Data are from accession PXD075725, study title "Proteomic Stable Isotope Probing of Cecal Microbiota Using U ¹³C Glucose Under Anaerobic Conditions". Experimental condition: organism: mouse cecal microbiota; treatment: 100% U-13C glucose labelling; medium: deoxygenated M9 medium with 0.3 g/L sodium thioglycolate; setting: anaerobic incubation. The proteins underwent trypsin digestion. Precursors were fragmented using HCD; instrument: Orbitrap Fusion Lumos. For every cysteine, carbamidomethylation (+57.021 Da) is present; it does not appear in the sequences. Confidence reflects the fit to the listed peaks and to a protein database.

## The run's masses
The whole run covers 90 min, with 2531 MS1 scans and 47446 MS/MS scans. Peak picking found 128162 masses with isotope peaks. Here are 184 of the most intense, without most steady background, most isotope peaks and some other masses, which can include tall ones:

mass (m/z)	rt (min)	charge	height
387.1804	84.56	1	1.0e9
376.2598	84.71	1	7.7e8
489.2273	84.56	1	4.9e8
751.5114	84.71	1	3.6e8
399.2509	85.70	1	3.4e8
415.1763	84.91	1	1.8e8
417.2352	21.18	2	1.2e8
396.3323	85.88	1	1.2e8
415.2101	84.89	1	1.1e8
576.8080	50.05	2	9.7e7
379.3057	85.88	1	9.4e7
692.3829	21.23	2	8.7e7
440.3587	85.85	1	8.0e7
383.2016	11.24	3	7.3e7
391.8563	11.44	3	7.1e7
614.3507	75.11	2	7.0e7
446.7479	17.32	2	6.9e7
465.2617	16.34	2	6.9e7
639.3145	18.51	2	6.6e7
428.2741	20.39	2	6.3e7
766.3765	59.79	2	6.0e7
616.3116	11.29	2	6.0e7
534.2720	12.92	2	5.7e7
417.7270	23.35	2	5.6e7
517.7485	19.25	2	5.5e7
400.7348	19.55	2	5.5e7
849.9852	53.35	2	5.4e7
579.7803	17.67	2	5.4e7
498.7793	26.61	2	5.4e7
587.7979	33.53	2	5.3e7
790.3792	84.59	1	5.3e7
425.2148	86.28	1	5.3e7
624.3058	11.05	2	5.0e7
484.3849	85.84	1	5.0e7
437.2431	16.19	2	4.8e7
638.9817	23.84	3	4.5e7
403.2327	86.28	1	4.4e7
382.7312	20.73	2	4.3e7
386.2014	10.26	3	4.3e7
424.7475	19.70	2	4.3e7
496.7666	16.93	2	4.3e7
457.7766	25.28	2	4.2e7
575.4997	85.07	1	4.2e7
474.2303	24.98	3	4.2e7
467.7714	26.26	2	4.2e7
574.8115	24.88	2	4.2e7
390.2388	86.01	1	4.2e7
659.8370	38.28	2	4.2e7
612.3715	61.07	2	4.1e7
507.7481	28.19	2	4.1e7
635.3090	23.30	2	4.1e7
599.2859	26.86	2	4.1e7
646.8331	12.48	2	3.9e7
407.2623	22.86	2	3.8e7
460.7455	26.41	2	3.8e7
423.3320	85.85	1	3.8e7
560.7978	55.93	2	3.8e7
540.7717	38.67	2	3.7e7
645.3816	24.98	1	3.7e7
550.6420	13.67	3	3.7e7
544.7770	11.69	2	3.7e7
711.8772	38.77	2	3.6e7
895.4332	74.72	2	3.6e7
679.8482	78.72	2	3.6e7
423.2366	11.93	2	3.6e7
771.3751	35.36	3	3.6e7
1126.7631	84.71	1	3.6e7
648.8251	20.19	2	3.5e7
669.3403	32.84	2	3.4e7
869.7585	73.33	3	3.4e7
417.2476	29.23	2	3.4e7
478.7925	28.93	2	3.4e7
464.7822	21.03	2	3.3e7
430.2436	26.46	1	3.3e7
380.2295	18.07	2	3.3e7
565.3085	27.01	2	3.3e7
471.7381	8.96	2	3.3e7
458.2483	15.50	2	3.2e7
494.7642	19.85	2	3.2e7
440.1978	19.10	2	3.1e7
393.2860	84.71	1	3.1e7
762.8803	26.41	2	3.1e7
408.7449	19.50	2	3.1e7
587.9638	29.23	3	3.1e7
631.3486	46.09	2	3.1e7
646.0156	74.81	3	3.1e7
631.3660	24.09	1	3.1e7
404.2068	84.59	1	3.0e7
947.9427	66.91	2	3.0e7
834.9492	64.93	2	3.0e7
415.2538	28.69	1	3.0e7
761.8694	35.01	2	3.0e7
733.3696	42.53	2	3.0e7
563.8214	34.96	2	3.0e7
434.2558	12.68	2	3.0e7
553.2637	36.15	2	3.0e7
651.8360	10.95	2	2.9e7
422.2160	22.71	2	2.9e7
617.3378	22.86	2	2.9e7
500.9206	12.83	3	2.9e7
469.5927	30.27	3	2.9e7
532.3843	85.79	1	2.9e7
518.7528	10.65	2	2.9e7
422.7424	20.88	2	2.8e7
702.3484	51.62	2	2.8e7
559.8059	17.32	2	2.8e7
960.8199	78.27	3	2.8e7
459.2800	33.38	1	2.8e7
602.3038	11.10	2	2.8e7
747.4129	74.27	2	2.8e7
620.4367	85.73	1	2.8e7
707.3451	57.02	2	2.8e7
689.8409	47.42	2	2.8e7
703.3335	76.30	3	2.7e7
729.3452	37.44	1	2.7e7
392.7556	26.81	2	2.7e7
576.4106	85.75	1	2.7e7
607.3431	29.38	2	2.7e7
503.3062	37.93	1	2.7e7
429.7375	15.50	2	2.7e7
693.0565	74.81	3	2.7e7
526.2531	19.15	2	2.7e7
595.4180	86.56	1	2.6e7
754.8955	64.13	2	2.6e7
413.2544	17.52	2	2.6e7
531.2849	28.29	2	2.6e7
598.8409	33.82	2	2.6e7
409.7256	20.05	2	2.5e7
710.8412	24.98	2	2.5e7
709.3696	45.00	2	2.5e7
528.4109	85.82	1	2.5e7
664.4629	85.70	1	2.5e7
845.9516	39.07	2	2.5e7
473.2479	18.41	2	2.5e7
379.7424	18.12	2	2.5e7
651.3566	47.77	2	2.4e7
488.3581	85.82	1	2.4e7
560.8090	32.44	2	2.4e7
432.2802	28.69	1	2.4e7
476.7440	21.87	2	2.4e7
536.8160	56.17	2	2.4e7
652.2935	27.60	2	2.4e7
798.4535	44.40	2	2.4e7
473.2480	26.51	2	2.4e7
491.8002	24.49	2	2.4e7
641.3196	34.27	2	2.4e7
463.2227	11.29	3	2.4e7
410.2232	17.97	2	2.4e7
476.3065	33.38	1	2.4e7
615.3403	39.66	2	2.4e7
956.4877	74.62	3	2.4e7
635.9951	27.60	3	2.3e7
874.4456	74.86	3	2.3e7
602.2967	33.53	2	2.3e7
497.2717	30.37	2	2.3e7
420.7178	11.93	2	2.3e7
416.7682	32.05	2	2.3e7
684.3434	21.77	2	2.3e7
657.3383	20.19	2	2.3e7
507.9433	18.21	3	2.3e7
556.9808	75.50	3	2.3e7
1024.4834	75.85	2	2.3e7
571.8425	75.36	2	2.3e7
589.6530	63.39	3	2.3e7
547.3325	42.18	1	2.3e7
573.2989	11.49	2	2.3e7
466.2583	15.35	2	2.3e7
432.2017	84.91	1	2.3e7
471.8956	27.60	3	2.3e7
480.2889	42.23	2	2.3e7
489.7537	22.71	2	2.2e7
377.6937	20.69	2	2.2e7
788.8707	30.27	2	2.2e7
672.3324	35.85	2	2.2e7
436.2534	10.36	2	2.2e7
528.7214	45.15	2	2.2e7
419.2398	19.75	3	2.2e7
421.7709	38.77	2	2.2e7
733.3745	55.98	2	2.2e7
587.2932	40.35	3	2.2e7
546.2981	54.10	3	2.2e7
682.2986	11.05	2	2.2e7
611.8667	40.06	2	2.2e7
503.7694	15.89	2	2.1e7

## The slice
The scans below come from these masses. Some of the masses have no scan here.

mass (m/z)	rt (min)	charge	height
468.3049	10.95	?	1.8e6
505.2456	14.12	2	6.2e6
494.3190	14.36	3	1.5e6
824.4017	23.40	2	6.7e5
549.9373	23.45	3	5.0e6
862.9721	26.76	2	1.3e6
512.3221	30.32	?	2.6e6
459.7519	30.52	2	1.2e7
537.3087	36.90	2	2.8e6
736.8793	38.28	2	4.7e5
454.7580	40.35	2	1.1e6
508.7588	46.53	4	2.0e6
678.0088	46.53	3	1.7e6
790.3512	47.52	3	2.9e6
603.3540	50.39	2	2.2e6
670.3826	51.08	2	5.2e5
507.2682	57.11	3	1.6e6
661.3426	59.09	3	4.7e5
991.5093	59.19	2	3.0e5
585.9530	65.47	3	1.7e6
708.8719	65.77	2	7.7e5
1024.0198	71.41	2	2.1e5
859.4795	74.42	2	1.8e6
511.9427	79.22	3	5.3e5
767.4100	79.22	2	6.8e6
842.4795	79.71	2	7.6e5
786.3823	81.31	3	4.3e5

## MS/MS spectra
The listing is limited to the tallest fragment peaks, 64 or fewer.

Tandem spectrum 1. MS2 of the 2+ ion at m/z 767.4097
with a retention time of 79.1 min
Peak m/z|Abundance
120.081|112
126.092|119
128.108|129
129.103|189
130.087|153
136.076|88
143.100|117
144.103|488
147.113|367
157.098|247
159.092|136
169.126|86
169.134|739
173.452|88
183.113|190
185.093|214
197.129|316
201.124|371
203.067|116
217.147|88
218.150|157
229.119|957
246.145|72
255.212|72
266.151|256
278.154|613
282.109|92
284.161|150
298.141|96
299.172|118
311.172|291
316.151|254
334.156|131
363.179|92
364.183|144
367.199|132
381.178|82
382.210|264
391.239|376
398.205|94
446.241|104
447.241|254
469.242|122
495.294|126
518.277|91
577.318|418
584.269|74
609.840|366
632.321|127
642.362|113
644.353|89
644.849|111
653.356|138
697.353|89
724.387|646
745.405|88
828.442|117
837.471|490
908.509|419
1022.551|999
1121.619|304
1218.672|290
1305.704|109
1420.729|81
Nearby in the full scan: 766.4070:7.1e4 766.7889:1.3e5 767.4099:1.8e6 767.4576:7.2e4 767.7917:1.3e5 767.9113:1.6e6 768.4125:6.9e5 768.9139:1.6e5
Peak identities: 147.11 -> y1 +K, 278.15 -> y2 +M, 391.24 -> y3 +I, 577.32 -> y4 +W, 724.39 -> y5 +F, 837.47 -> y6 +I, 908.51 -> y7 +A, 1022.55 -> y8 +N, 1121.62 -> y9 +V, 1218.67 -> y10 +P, 609.84 -> y10++, 1305.70 -> y11 +S, 653.36 -> y11++, 1420.73 -> y12 +D, 229.12 -> b2 +ID, 316.15 -> b3 +S, 697.35 -> b7, 129.10 -> y1-H2O, 130.09 -> y1-NH3, 446.24 -> y7-NH3++, 644.35 -> y11-H2O++, 644.85 -> y11-NH3++, 298.14 -> b3-H2O, 201.12 -> a2, 157.10 -> SP-CO internal, 169.13 -> PV-CO internal, 185.09 -> SP internal, 197.13 -> PV internal, 203.07 -> DS internal, 266.15 -> SPV-H2O internal, 284.16 -> SPV internal, 299.17 -> NAI internal, 311.17 -> PVN internal, 334.16 -> FW internal, 382.21 -> PVNA internal, 398.21 -> SPVN internal, 447.24 -> IFW internal, 495.29 -> PVNAI internal, 518.28 -> AIFW internal, 642.36 -> PVNAIF internal, 120.08 -> immonium F, 159.09 -> immonium W
Putative IDs:
#1 IDSPVNAIFWIMK - 0.99

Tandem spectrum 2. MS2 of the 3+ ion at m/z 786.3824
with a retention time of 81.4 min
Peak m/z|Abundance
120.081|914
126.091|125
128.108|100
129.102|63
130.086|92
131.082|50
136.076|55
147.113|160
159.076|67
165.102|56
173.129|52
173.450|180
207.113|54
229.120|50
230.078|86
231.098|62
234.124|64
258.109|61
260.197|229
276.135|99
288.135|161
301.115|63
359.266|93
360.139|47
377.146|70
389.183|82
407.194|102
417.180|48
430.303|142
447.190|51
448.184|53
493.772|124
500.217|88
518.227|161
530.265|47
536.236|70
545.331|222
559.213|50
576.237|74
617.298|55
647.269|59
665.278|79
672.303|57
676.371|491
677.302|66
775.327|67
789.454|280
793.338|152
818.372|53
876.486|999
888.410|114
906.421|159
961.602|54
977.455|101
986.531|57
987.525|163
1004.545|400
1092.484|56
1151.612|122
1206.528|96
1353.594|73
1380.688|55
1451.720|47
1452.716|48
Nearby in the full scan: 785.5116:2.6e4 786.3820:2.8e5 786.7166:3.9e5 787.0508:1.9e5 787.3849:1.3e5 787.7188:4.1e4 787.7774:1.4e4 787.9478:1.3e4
Peak identities: 147.11 -> y1 +K, 359.27 -> y3 +IV, 430.30 -> y4 +A, 545.33 -> y5 +D, 676.37 -> y6 +M, 789.45 -> y7 +I, 1451.72 -> y13, 159.08 -> b2 +AS, 407.19 -> b4 +FT, 536.24 -> b5 +E, 665.28 -> b6 +E, 793.34 -> b7 +Q, 906.42 -> b8 +L, 129.10 -> y1-H2O, 130.09 -> y1-NH3, 288.14 -> b3-H2O, 389.18 -> b4-H2O, 518.23 -> b5-H2O, 647.27 -> b6-H2O, 775.33 -> b7-H2O, 888.41 -> b8-H2O, 131.08 -> a2, 230.08 -> DN internal, 231.10 -> TE internal, 258.11 -> EQ internal, 276.14 -> FQ internal, 360.14 -> TEE internal, 377.15 -> DNF internal, 120.08 -> immonium F, 1452.72 -> y13 13C
Putative IDs:
#1 ASFTEEQLSDNFQAIMDAIVK - 0.98

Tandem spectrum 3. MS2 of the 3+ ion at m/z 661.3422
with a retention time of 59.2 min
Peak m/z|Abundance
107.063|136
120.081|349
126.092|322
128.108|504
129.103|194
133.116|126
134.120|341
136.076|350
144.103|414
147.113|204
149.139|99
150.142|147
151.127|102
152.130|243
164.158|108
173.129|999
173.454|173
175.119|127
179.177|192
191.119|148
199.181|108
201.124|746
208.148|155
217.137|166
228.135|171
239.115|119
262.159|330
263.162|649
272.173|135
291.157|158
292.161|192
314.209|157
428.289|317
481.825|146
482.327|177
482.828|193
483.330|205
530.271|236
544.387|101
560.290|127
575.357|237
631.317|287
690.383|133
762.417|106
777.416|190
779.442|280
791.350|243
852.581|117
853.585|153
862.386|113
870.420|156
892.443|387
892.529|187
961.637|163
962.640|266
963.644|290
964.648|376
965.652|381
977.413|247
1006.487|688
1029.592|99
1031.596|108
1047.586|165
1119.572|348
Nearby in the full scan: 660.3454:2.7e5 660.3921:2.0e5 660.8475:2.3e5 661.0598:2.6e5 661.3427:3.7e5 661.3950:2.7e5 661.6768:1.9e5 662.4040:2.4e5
Peak identities: 175.12 -> y1 +R, 272.17 -> y2 +P, 530.27 -> y5 +GSN, 631.32 -> y6 +T, 791.35 -> y7 +C, 862.39 -> y8 +A, 977.41 -> y9 +D, 779.44 -> b8, 892.53 -> b9 +L, 762.42 -> b8-NH3
Putative IDs:
#1 LPQIAANALLDACTGSNPR - 0.90

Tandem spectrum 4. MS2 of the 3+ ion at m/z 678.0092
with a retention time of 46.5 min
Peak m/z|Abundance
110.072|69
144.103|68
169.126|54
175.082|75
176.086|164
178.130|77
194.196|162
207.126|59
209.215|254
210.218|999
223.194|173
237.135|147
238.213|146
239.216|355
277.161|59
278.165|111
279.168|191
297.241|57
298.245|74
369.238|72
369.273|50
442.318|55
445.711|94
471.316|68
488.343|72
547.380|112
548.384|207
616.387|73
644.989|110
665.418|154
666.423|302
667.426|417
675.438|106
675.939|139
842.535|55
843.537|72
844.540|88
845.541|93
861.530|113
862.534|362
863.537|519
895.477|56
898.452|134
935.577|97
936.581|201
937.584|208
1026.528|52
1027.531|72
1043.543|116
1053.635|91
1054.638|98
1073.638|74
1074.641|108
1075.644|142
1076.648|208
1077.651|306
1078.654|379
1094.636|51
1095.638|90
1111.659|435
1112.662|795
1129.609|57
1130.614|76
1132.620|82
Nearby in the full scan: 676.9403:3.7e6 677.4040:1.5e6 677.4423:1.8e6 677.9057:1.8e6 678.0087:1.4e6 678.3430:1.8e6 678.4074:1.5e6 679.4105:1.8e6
Peak identities: 1043.54 -> y9, 898.45 -> y16++, 644.99 -> y17+++ +H, 237.14 -> b2 +VH, 445.71 -> b8++, 1026.53 -> y9-NH3, 110.07 -> immonium H
Putative IDs:
#1 VHDVSNTHVSYLISDAFK - 0.60

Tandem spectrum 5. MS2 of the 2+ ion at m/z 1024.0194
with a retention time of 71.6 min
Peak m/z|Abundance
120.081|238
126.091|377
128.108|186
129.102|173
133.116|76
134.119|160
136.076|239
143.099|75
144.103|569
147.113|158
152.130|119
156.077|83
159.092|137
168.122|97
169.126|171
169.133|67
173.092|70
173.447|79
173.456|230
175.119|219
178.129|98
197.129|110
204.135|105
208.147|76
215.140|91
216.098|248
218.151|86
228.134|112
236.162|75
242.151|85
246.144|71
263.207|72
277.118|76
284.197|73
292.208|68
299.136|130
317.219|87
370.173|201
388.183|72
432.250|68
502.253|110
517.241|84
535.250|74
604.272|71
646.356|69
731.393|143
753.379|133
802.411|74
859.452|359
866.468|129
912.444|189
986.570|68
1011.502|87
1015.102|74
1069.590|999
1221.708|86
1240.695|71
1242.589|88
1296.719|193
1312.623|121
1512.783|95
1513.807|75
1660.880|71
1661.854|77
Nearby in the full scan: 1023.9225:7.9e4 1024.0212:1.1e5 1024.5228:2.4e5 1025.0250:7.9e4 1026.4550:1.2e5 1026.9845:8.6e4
Peak identities: -
Putative IDs: unidentified

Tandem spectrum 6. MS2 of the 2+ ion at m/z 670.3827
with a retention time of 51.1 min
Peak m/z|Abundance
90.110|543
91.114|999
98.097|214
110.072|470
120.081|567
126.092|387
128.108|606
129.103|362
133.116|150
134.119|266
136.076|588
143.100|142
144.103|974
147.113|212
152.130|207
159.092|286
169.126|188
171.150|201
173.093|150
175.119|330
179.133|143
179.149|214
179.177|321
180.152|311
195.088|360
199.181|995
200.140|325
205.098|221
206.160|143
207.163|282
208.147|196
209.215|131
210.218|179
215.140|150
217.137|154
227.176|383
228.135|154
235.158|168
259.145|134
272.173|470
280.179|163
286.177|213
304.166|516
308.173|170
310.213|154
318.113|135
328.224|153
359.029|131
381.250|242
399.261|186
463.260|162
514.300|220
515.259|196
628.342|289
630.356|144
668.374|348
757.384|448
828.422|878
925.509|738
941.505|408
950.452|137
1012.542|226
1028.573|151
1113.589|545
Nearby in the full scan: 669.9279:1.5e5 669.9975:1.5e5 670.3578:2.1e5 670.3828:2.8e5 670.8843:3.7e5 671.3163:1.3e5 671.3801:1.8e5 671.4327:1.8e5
Peak identities: 175.12 -> y1 +R, 272.17 -> y2 +P, 515.26 -> y4 +NE, 628.34 -> y5 +L, 757.38 -> y6 +E, 828.42 -> y7 +A, 941.51 -> y8 +L, 1012.54 -> y9 +A, 1113.59 -> y10 +T, 227.18 -> b2 +LL, 328.22 -> b3 +T, 399.26 -> b4 +A, 310.21 -> b3-H2O, 381.25 -> b4-H2O, 199.18 -> a2, 286.18 -> LTA internal
Putative IDs:
#1 LLTALAELNEPR - 0.99

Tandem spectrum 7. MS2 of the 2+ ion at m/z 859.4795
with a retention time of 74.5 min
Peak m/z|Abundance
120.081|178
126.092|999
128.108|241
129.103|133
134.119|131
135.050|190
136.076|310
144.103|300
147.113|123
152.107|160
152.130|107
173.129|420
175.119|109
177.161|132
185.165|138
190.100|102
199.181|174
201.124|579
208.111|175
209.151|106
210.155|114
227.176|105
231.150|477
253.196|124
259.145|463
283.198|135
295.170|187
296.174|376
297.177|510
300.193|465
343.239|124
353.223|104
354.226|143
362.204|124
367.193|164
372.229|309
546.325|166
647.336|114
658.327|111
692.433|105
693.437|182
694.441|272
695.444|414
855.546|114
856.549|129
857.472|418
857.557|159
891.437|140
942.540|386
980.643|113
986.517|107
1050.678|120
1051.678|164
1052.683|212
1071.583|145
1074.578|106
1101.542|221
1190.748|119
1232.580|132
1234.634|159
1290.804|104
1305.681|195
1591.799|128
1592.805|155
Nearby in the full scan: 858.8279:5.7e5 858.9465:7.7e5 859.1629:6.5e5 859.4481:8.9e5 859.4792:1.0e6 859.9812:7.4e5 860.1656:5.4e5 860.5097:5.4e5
Peak identities: 147.11 -> y1 +K, 362.20 -> y4 +GTG, 546.33 -> y6 +AI, 942.54 -> y9 +PIW, 1071.58 -> y10 +E, 1234.63 -> y11 +Y, 1305.68 -> y12 +A, 201.12 -> b2 +SI, 300.19 -> b3 +V, 129.10 -> y1-H2O, 173.13 -> a2, 136.08 -> immonium Y
Putative IDs:
#1 SIVIAYEPIWAIGTGK - 0.99

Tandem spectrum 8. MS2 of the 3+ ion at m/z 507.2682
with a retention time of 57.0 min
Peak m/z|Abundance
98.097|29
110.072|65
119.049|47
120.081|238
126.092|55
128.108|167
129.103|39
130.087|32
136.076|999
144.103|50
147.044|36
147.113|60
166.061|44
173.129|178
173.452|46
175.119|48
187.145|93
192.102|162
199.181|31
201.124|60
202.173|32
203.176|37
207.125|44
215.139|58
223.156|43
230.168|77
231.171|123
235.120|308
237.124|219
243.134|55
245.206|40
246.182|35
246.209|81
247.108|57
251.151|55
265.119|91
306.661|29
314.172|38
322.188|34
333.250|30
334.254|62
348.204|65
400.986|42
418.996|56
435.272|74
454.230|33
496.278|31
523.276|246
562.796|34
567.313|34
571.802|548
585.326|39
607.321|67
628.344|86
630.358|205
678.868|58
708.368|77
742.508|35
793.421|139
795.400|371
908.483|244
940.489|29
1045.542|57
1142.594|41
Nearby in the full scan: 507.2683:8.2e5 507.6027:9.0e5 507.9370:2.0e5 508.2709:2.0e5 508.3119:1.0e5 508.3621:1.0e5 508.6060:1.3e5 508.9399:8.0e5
Peak identities: 175.12 -> y1 +R, 322.19 -> y2 +F, 435.27 -> y3 +I, 607.32 -> y5 +GD, 708.37 -> y6 +T, 795.40 -> y7 +S, 908.48 -> y8 +I, 1045.54 -> y9 +H, 523.28 -> y9++, 1142.59 -> y10 +P, 571.80 -> y10++, 628.34 -> y11++ +I, 678.87 -> y12++ +T, 265.12 -> b2 +YT, 306.66 -> b5++ +IPH, 562.80 -> y10-H2O++, 247.11 -> b2-H2O, 237.12 -> a2, 173.13 -> IS-CO internal, 187.15 -> TI-CO internal, 201.12 -> IS internal, 207.13 -> PH-CO internal, 215.14 -> TI internal, 223.16 -> HI-CO internal, 235.12 -> PH internal, 251.15 -> HI internal, 348.20 -> IPH internal, 110.07 -> immonium H, 120.08 -> immonium F, 136.08 -> immonium Y
Putative IDs:
#1 YTIPHISTGDIFR - 0.99

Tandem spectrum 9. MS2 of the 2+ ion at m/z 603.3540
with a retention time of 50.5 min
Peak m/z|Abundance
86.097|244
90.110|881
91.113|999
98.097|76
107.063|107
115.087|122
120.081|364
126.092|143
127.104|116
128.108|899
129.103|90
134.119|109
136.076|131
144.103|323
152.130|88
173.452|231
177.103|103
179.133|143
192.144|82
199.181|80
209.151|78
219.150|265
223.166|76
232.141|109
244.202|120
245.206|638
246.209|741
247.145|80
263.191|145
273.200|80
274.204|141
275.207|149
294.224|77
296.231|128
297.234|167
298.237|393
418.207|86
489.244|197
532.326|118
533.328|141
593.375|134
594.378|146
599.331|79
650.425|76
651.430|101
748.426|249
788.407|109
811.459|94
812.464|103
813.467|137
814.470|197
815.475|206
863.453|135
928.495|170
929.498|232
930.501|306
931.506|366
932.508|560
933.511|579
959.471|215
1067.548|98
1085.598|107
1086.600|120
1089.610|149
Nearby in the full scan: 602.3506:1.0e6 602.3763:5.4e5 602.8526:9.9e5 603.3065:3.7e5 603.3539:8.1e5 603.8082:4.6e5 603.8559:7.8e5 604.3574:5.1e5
Peak identities: -
Putative IDs: not identified

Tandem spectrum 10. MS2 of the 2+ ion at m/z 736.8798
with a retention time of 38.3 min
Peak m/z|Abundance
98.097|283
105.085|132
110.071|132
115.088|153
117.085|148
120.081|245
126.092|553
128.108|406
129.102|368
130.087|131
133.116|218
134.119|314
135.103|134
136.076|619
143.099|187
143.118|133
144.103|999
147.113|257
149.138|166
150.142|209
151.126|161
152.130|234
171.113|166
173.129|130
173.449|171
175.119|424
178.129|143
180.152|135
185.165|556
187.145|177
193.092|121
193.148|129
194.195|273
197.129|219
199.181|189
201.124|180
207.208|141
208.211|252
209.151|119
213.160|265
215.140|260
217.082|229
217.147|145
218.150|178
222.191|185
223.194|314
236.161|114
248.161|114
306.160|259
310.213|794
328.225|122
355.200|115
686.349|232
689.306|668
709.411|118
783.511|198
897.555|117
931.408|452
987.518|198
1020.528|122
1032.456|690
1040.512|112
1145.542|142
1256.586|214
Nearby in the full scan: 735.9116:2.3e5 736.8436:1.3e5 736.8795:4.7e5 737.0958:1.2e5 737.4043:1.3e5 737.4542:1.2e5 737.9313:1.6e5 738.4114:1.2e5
Peak identities: 175.12 -> y1 +R, 306.16 -> y2 +M, 689.31 -> y6, 931.41 -> y9 +GNA, 1032.46 -> y10 +T, 1145.54 -> y11 +I, 215.14 -> b2 +LT, 328.23 -> b3 +L, 197.13 -> b2-H2O, 310.21 -> b3-H2O, 187.15 -> a2
Putative IDs:
#1 LTLITGNAPGNDMR - 0.99

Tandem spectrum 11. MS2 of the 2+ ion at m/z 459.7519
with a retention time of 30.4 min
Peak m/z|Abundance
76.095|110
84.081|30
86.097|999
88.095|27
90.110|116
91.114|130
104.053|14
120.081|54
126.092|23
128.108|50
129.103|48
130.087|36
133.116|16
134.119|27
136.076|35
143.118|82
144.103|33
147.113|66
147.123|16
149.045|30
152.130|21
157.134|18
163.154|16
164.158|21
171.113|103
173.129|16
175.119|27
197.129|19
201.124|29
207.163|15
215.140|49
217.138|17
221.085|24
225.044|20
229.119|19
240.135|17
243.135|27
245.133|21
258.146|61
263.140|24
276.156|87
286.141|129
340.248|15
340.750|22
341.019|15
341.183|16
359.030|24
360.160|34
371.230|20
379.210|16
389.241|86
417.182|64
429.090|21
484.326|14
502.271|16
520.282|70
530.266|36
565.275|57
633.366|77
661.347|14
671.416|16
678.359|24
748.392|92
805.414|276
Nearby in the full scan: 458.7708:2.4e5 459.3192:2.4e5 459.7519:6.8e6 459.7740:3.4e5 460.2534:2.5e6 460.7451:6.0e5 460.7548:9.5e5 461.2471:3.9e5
Peak identities: 147.11 -> y1 +K, 389.24 -> y3 +EI, 633.37 -> y5 +ML, 748.39 -> y6 +D, 805.41 -> y7 +G, 171.11 -> b2 +IG, 286.14 -> b3 +D, 417.18 -> b4 +M, 530.27 -> b5 +L, 129.10 -> y1-H2O, 130.09 -> y1-NH3, 371.23 -> y3-H2O, 143.12 -> a2, 258.15 -> a3, 502.27 -> a5, 215.14 -> LE-CO internal, 217.14 -> ML-CO internal, 243.14 -> LE internal, 245.13 -> ML internal, 360.16 -> DML internal, 84.08 -> immonium K-NH3, 86.10 -> immonium L/I, 104.05 -> immonium M
Putative IDs:
#1 IGDMLEIK - 0.85
#2 IGDMLIEK - 0.10
These differ by one swap of neighbours.

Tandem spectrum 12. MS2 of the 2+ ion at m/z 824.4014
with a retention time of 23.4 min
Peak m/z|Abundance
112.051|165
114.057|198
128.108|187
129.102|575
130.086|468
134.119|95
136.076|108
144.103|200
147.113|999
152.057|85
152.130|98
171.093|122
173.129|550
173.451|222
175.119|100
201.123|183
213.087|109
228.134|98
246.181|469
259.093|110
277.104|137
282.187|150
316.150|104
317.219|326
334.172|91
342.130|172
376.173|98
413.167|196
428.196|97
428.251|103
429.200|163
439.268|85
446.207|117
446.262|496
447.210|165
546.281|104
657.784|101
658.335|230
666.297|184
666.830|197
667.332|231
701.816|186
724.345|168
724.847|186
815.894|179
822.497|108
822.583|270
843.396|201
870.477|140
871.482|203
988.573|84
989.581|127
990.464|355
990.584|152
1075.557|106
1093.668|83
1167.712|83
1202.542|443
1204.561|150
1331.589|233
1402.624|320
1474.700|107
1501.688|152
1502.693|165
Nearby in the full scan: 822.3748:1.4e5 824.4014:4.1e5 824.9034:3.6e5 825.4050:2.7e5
Peak identities: 147.11 -> y1 +K, 246.18 -> y2 +V, 317.22 -> y3 +A, 446.26 -> y4 +E, 658.34 -> y6 +PD, 1075.56 -> y9 +NRF, 666.83 -> y11++ +QE, 724.35 -> y12++ +D, 201.12 -> b2 +SL, 316.15 -> b3 +D, 843.40 -> b7, 990.46 -> b8 +F, 1202.54 -> b10 +PD, 1331.59 -> b11 +E, 666.30 -> b11++, 1402.62 -> b12 +A, 701.82 -> b12++, 1501.69 -> b13 +V, 129.10 -> y1-H2O, 130.09 -> y1-NH3, 428.25 -> y4-H2O, 657.78 -> b11-NH3++, 173.13 -> a2, 815.89 -> p-NH3++, 213.09 -> PD internal, 342.13 -> PDE internal, 413.17 -> PDEA internal, 667.33 -> y11++ 13C, 724.85 -> y12++ 13C, 1502.69 -> b13 13C
Putative IDs:
#1 SLDQENRFPDEAVK - 0.98

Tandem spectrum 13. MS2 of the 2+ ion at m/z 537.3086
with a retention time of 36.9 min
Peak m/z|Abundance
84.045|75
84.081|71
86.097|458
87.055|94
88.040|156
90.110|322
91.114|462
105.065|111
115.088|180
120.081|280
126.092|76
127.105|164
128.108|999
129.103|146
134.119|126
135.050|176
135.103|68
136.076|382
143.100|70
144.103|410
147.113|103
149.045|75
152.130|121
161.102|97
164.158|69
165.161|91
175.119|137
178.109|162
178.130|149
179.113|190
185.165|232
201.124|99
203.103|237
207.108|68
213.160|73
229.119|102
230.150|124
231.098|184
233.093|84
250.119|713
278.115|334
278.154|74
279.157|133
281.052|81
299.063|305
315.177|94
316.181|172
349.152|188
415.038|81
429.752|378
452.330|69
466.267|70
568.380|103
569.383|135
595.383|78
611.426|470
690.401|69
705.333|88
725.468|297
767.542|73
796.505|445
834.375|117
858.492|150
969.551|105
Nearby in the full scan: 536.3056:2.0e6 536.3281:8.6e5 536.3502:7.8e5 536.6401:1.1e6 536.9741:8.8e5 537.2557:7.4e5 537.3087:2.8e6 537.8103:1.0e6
Peak identities: 175.12 -> y1 +R, 611.43 -> y5, 725.47 -> y6 +N, 796.51 -> y7 +A, 278.12 -> b2 +NY, 349.15 -> b3 +A, 87.06 -> a1, 250.12 -> a2, 86.10 -> immonium L/I, 136.08 -> immonium Y
Putative IDs:
#1 NYANPILLR - 0.98

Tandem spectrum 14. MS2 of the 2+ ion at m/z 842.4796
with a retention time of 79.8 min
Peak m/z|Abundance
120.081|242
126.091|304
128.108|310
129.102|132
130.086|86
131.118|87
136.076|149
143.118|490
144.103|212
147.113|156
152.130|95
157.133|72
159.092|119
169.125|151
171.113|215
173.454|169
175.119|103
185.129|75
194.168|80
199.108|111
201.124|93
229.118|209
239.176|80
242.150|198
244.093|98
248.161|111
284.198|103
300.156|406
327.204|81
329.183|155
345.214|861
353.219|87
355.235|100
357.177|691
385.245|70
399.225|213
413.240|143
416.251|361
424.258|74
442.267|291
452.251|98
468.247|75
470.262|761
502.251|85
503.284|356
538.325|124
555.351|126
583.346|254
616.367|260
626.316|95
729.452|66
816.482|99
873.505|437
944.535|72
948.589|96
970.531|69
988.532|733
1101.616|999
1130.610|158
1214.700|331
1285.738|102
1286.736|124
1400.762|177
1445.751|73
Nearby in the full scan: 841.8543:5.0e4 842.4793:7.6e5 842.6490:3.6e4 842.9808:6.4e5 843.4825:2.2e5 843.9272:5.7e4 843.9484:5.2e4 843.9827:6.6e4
Peak identities: 147.11 -> y1 +K, 248.16 -> y2 +T, 345.21 -> y3 +P, 416.25 -> y4 +A, 503.28 -> y5 +S, 616.37 -> y6 +L, 729.45 -> y7 +I, 816.48 -> y8 +S, 873.51 -> y9 +G, 988.53 -> y10 +D, 1101.62 -> y11 +L, 1214.70 -> y12 +I, 1285.74 -> y13 +A, 1400.76 -> y14 +D, 171.11 -> b2 +GI, 284.20 -> b3 +I, 399.23 -> b4 +D, 470.26 -> b5 +A, 583.35 -> b6 +I, 129.10 -> y1-H2O, 130.09 -> y1-NH3, 327.20 -> y3-H2O, 970.53 -> y10-H2O, 452.25 -> b5-H2O, 143.12 -> a2, 442.27 -> a5, 555.35 -> a6, 157.13 -> AI-CO internal, 185.13 -> AI internal, 199.11 -> PT internal, 201.12 -> SI internal, 229.12 -> ID internal, 300.16 -> IDA internal, 357.18 -> SAPT internal, 385.25 -> ILSA internal, 413.24 -> IIDA internal, 1286.74 -> y13 13C
Putative IDs:
#1 GIIDAILDGSILSAPTK - 0.99

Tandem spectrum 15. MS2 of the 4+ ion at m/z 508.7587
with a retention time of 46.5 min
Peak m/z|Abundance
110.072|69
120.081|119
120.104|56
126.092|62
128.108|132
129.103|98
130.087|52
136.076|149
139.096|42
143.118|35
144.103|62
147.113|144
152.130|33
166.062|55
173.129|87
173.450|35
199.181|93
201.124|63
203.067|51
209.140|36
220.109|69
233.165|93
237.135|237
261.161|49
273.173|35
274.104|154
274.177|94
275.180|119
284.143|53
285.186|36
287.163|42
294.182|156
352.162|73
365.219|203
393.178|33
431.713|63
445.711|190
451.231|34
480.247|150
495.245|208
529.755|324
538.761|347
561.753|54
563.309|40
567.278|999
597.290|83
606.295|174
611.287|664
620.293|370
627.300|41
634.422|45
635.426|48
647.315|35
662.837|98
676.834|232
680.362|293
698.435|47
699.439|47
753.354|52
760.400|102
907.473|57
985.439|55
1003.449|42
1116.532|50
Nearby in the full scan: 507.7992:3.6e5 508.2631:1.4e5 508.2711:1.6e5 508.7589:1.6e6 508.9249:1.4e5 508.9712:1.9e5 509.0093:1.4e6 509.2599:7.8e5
Peak identities: 147.11 -> y1 +K, 294.18 -> y2 +F, 365.22 -> y3 +A, 480.25 -> y4 +D, 567.28 -> y5 +S, 284.14 -> y5++, 680.36 -> y6 +I, 237.14 -> b2 +VH, 352.16 -> b3 +D, 451.23 -> b4 +V, 753.35 -> b7 +SNT, 445.71 -> b8++ +H, 495.25 -> b9++ +V, 538.76 -> b10++ +S, 620.29 -> b11++ +Y, 676.83 -> b12++ +L, 129.10 -> y1-H2O, 130.09 -> y1-NH3, 529.76 -> b10-H2O++, 611.29 -> b11-H2O++, 209.14 -> a2, 173.13 -> IS-CO internal, 201.12 -> IS internal, 203.07 -> SD internal, 274.10 -> SDA internal, 110.07 -> immonium H, 120.08 -> immonium F, 136.08 -> immonium Y
Putative IDs:
#1 VHDVSNTHVSYLISDAFK - 0.99

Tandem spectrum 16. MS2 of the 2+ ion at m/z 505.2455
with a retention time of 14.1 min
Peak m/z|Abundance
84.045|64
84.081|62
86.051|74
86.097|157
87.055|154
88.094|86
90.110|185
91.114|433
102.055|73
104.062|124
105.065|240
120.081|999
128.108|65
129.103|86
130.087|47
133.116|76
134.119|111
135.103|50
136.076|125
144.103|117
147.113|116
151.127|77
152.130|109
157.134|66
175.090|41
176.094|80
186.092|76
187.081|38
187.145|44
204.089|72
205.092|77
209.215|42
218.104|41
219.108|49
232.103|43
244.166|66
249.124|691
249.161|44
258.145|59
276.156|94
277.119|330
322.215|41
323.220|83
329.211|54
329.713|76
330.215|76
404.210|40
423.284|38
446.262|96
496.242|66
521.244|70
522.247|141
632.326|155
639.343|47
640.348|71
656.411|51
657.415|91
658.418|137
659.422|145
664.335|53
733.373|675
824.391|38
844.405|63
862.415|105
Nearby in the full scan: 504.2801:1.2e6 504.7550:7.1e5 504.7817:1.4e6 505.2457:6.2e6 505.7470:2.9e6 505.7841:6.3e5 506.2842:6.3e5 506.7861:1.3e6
Peak identities: 147.11 -> y1 +K, 276.16 -> y2 +E, 446.26 -> y4 +GL, 632.33 -> y6 +GE, 733.37 -> y7 +T, 862.42 -> y8 +E, 277.12 -> b2 +FE, 129.10 -> y1-H2O, 130.09 -> y1-NH3, 258.15 -> y2-H2O, 844.41 -> y8-H2O, 249.12 -> a2, 496.24 -> p-H2O++, 84.05 -> immonium E-H2O, 84.08 -> immonium K-NH3, 86.10 -> immonium L/I, 102.06 -> immonium E, 120.08 -> immonium F
Putative IDs:
#1 FETGEGLEK - 0.99

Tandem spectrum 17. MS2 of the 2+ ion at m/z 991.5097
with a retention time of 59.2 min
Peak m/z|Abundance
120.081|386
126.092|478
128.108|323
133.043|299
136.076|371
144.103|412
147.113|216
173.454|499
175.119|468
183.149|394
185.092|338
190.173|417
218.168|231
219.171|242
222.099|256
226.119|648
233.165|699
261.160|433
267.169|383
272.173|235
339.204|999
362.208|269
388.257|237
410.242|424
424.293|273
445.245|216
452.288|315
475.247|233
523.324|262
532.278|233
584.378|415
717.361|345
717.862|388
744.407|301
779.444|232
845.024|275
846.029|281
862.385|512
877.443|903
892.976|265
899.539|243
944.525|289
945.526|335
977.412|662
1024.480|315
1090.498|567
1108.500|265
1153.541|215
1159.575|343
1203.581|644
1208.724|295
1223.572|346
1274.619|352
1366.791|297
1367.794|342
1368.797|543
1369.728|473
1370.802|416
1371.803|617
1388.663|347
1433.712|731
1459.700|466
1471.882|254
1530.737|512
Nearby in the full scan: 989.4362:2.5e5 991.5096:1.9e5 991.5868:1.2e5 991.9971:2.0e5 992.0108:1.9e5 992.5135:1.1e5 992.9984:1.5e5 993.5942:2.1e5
Same neutral mass as scan 3, in a different charge state and at about the same time. Shared peaks include scan 3's b8, y1, y2, y8 and y9.
Peak identities: 175.12 -> y1 +R, 272.17 -> y2 +P, 862.39 -> y8, 977.41 -> y9 +D, 1090.50 -> y10 +L, 1203.58 -> y11 +L, 1274.62 -> y12 +A, 1388.66 -> y13 +N, 1459.70 -> y14 +A, 1530.74 -> y15 +A, 339.20 -> b3 +LPQ, 452.29 -> b4 +I, 523.32 -> b5 +A, 779.44 -> b8 +ANA, 877.44 -> y17-H2O++, 183.15 -> a2, 424.29 -> a4, 410.24 -> PQIA internal, 133.04 -> immonium C(cam)
Putative IDs:
#1 LPQIAANALLDACTGSNPR - 0.99

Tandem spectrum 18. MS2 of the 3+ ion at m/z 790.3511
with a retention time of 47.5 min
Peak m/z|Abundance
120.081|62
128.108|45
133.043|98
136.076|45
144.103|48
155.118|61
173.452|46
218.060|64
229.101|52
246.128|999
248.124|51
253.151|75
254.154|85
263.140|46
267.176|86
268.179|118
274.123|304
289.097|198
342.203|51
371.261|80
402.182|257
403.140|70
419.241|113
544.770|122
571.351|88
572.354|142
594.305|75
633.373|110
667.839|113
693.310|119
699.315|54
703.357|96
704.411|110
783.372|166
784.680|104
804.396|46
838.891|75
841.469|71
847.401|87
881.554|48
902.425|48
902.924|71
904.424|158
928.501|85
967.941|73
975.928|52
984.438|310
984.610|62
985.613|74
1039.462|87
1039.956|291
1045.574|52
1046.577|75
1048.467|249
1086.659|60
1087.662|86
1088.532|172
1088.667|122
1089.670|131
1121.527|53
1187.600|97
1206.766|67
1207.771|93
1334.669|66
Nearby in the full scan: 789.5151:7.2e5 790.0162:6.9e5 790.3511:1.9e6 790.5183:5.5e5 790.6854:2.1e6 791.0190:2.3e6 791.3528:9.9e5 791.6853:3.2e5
Peak identities: 263.14 -> y2 +PF, 419.24 -> y3 +R, 633.37 -> y5 +TI, 704.41 -> y6 +A, 841.47 -> y7 +H, 928.50 -> y8 +S, 1088.53 -> y9 +C, 544.77 -> y9++, 1187.60 -> y10 +V, 594.31 -> y10++, 1334.67 -> y11 +F, 667.84 -> y11++, 703.36 -> y12++ +A, 783.37 -> y13++ +C, 847.40 -> y14++ +Q, 904.42 -> y15++ +N, 984.44 -> y16++ +C, 1048.47 -> y17++ +Q, 699.32 -> y17+++, 274.12 -> b2 +CI, 402.18 -> b3 +Q, 838.89 -> y14-NH3++, 975.93 -> y16-NH3++, 1039.46 -> y17-H2O++, 1039.96 -> y17-NH3++, 133.04 -> a1, 246.13 -> a2, 784.68 -> p-NH3+++, 289.10 -> QC internal, 403.14 -> QCN internal, 120.08 -> immonium F
Putative IDs:
#1 CIQCNQCAFVCSHATIRPF - 0.99

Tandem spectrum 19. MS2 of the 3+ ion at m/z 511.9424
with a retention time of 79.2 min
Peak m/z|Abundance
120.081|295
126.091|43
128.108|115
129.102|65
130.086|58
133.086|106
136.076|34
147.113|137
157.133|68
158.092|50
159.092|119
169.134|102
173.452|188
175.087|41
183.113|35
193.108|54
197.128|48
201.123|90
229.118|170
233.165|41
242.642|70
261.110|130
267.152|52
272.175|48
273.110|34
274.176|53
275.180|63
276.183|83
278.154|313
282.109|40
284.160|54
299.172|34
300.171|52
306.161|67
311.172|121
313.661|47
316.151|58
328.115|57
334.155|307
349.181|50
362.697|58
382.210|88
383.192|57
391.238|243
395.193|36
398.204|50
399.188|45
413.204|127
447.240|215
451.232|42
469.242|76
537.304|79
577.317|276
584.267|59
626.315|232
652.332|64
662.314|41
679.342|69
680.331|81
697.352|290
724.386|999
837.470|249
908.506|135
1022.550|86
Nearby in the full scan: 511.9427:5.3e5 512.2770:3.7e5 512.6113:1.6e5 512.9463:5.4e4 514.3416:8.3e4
Same neutral mass as scan 1, at another charge and at about the same time. Recurring here: that scan's y1, y2, y3, y4, y5, y6, y7 and y8.
Peak identities: 147.11 -> y1 +K, 278.15 -> y2 +M, 391.24 -> y3 +I, 577.32 -> y4 +W, 724.39 -> y5 +F, 362.70 -> y5++, 837.47 -> y6 +I, 908.51 -> y7 +A, 1022.55 -> y8 +N, 229.12 -> b2 +ID, 316.15 -> b3 +S, 413.20 -> b4 +P, 626.32 -> b6 +VN, 697.35 -> b7 +A, 129.10 -> y1-H2O, 130.09 -> y1-NH3, 395.19 -> b4-H2O, 679.34 -> b7-H2O, 680.33 -> b7-NH3, 201.12 -> a2, 169.13 -> PV-CO internal, 197.13 -> PV internal, 272.18 -> WI-CO internal, 284.16 -> SPV internal, 299.17 -> NAI internal, 300.17 -> WI internal, 306.16 -> FW-CO internal, 311.17 -> PVN internal, 334.16 -> FW internal, 382.21 -> PVNA internal, 398.20 -> SPVN internal, 399.19 -> DSPV internal, 447.24 -> IFW internal, 120.08 -> immonium F, 159.09 -> immonium W
Putative IDs:
#1 IDSPVNAIFWIMK - 0.99

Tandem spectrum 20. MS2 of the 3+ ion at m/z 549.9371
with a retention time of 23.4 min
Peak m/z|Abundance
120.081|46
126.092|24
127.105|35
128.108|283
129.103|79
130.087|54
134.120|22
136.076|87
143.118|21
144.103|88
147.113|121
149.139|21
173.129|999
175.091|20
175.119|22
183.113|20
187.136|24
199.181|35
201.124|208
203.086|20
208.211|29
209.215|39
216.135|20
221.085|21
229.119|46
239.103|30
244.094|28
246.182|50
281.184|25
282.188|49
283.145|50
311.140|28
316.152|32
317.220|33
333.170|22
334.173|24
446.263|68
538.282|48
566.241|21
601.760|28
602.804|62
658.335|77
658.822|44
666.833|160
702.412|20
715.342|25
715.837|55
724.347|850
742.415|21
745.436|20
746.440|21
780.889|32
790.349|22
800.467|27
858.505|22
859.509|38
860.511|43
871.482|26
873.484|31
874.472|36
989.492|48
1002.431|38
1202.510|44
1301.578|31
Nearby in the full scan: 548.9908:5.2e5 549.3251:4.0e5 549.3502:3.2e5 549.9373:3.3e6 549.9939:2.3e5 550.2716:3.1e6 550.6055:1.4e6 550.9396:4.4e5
The same neutral mass as scan 12, in a different charge state and at about the same time. Recurring here: scan 12's b2, b3, y1, y2, y3, y4, y11++ and y12++.
Peak identities: 147.11 -> y1 +K, 246.18 -> y2 +V, 317.22 -> y3 +A, 446.26 -> y4 +E, 538.28 -> y9++, 602.80 -> y10++ +E, 666.83 -> y11++ +Q, 724.35 -> y12++ +D, 780.89 -> y13++ +L, 201.12 -> b2 +SL, 316.15 -> b3 +D, 129.10 -> y1-H2O, 130.09 -> y1-NH3, 715.34 -> y12-H2O++, 715.84 -> y12-NH3++, 183.11 -> b2-H2O, 173.13 -> a2, 229.12 -> LD internal, 244.09 -> DQ internal, 120.08 -> immonium F
Putative IDs:
#1 SLDQENRFPDEAVK - 0.99

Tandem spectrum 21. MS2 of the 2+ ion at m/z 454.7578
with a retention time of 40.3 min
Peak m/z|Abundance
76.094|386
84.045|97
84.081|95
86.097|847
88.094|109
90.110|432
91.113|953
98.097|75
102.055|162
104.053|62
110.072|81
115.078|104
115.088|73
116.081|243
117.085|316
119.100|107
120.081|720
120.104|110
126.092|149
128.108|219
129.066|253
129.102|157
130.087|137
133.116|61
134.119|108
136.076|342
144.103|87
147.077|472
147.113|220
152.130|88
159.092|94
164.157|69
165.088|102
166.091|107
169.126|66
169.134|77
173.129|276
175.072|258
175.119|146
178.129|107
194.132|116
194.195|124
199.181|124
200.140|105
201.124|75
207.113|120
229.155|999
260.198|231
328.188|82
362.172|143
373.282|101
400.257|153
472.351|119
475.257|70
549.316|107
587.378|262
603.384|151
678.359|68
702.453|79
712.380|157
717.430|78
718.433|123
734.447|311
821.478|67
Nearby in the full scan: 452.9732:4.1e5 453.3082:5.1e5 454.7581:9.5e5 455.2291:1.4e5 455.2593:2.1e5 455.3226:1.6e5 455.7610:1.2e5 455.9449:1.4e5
Peak identities: 147.11 -> y1 +K, 260.20 -> y2 +L, 373.28 -> y3 +I, 472.35 -> y4 +V, 587.38 -> y5 +D, 734.45 -> y6 +F, 821.48 -> y7 +S, 175.07 -> b2 +SS, 129.10 -> y1-H2O, 130.09 -> y1-NH3, 147.08 -> a2, 328.19 -> DVI internal, 362.17 -> FDV internal, 475.26 -> FDVI internal, 84.08 -> immonium K-NH3, 86.10 -> immonium L/I, 120.08 -> immonium F
Putative IDs:
#1 SSFDVILK - 0.99

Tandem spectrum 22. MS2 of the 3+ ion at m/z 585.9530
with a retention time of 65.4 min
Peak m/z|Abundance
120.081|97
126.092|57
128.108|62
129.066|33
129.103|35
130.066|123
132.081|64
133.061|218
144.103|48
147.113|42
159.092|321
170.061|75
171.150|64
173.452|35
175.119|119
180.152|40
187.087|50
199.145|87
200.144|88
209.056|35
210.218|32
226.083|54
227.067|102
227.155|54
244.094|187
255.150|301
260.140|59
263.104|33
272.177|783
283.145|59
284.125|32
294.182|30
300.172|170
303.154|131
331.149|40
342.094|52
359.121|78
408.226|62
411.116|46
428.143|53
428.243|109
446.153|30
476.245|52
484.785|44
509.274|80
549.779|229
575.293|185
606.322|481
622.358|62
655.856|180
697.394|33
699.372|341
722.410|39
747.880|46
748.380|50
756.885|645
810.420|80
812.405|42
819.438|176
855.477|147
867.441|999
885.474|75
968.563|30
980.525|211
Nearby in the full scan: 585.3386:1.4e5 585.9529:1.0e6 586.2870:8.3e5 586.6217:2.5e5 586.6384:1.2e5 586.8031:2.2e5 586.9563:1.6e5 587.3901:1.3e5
Peak identities: -
Putative IDs: unassigned

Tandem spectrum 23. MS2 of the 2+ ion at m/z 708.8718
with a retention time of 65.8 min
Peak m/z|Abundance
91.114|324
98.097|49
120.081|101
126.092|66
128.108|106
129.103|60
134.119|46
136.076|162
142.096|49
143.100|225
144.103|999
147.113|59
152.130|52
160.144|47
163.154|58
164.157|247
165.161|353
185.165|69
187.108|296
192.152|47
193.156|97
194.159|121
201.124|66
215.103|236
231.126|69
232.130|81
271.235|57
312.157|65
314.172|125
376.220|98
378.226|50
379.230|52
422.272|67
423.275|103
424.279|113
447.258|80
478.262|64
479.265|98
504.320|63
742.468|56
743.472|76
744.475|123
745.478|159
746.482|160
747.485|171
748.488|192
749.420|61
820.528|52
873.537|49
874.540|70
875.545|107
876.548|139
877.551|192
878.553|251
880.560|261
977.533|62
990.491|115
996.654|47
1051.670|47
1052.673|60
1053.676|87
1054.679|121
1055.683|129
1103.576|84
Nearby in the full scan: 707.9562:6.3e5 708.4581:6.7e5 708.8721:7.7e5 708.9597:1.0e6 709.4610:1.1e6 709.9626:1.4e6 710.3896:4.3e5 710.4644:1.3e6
Peak identities: 147.11 -> y1 +K, 376.22 -> y3 +TQ, 447.26 -> y4 +A, 990.49 -> y8, 1103.58 -> y9 +I, 215.10 -> b2 +DV, 314.17 -> b3 +V, 129.10 -> y1-H2O, 187.11 -> a2
Putative IDs:
#1 DVVIDEWLATQK - 0.90

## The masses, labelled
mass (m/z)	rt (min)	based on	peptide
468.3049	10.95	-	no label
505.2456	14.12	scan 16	FETGEGLEK
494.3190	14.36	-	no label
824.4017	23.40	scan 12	SLDQENRFPDEAVK
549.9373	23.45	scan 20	SLDQENRFPDEAVK
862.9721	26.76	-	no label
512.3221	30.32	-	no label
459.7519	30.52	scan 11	IGDMLEIK
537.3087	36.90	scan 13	NYANPILLR
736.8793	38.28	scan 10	LTLITGNAPGNDMR
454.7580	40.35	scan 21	SSFDVILK
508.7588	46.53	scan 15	VHDVSNTHVSYLISDAFK
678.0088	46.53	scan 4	VHDVSNTHVSYLISDAFK (uncertain)
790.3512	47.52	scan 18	CIQCNQCAFVCSHATIRPF
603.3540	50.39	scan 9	no label
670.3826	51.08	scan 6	LLTALAELNEPR
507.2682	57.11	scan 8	YTIPHISTGDIFR
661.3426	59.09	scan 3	LPQIAANALLDACTGSNPR
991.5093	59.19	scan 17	LPQIAANALLDACTGSNPR
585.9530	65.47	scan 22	no label
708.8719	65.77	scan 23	DVVIDEWLATQK
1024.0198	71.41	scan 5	no label
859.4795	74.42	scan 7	SIVIAYEPIWAIGTGK
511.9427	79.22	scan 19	IDSPVNAIFWIMK
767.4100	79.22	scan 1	IDSPVNAIFWIMK
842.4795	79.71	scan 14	GIIDAILDGSILSAPTK
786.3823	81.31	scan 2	ASFTEEQLSDNFQAIMDAIVK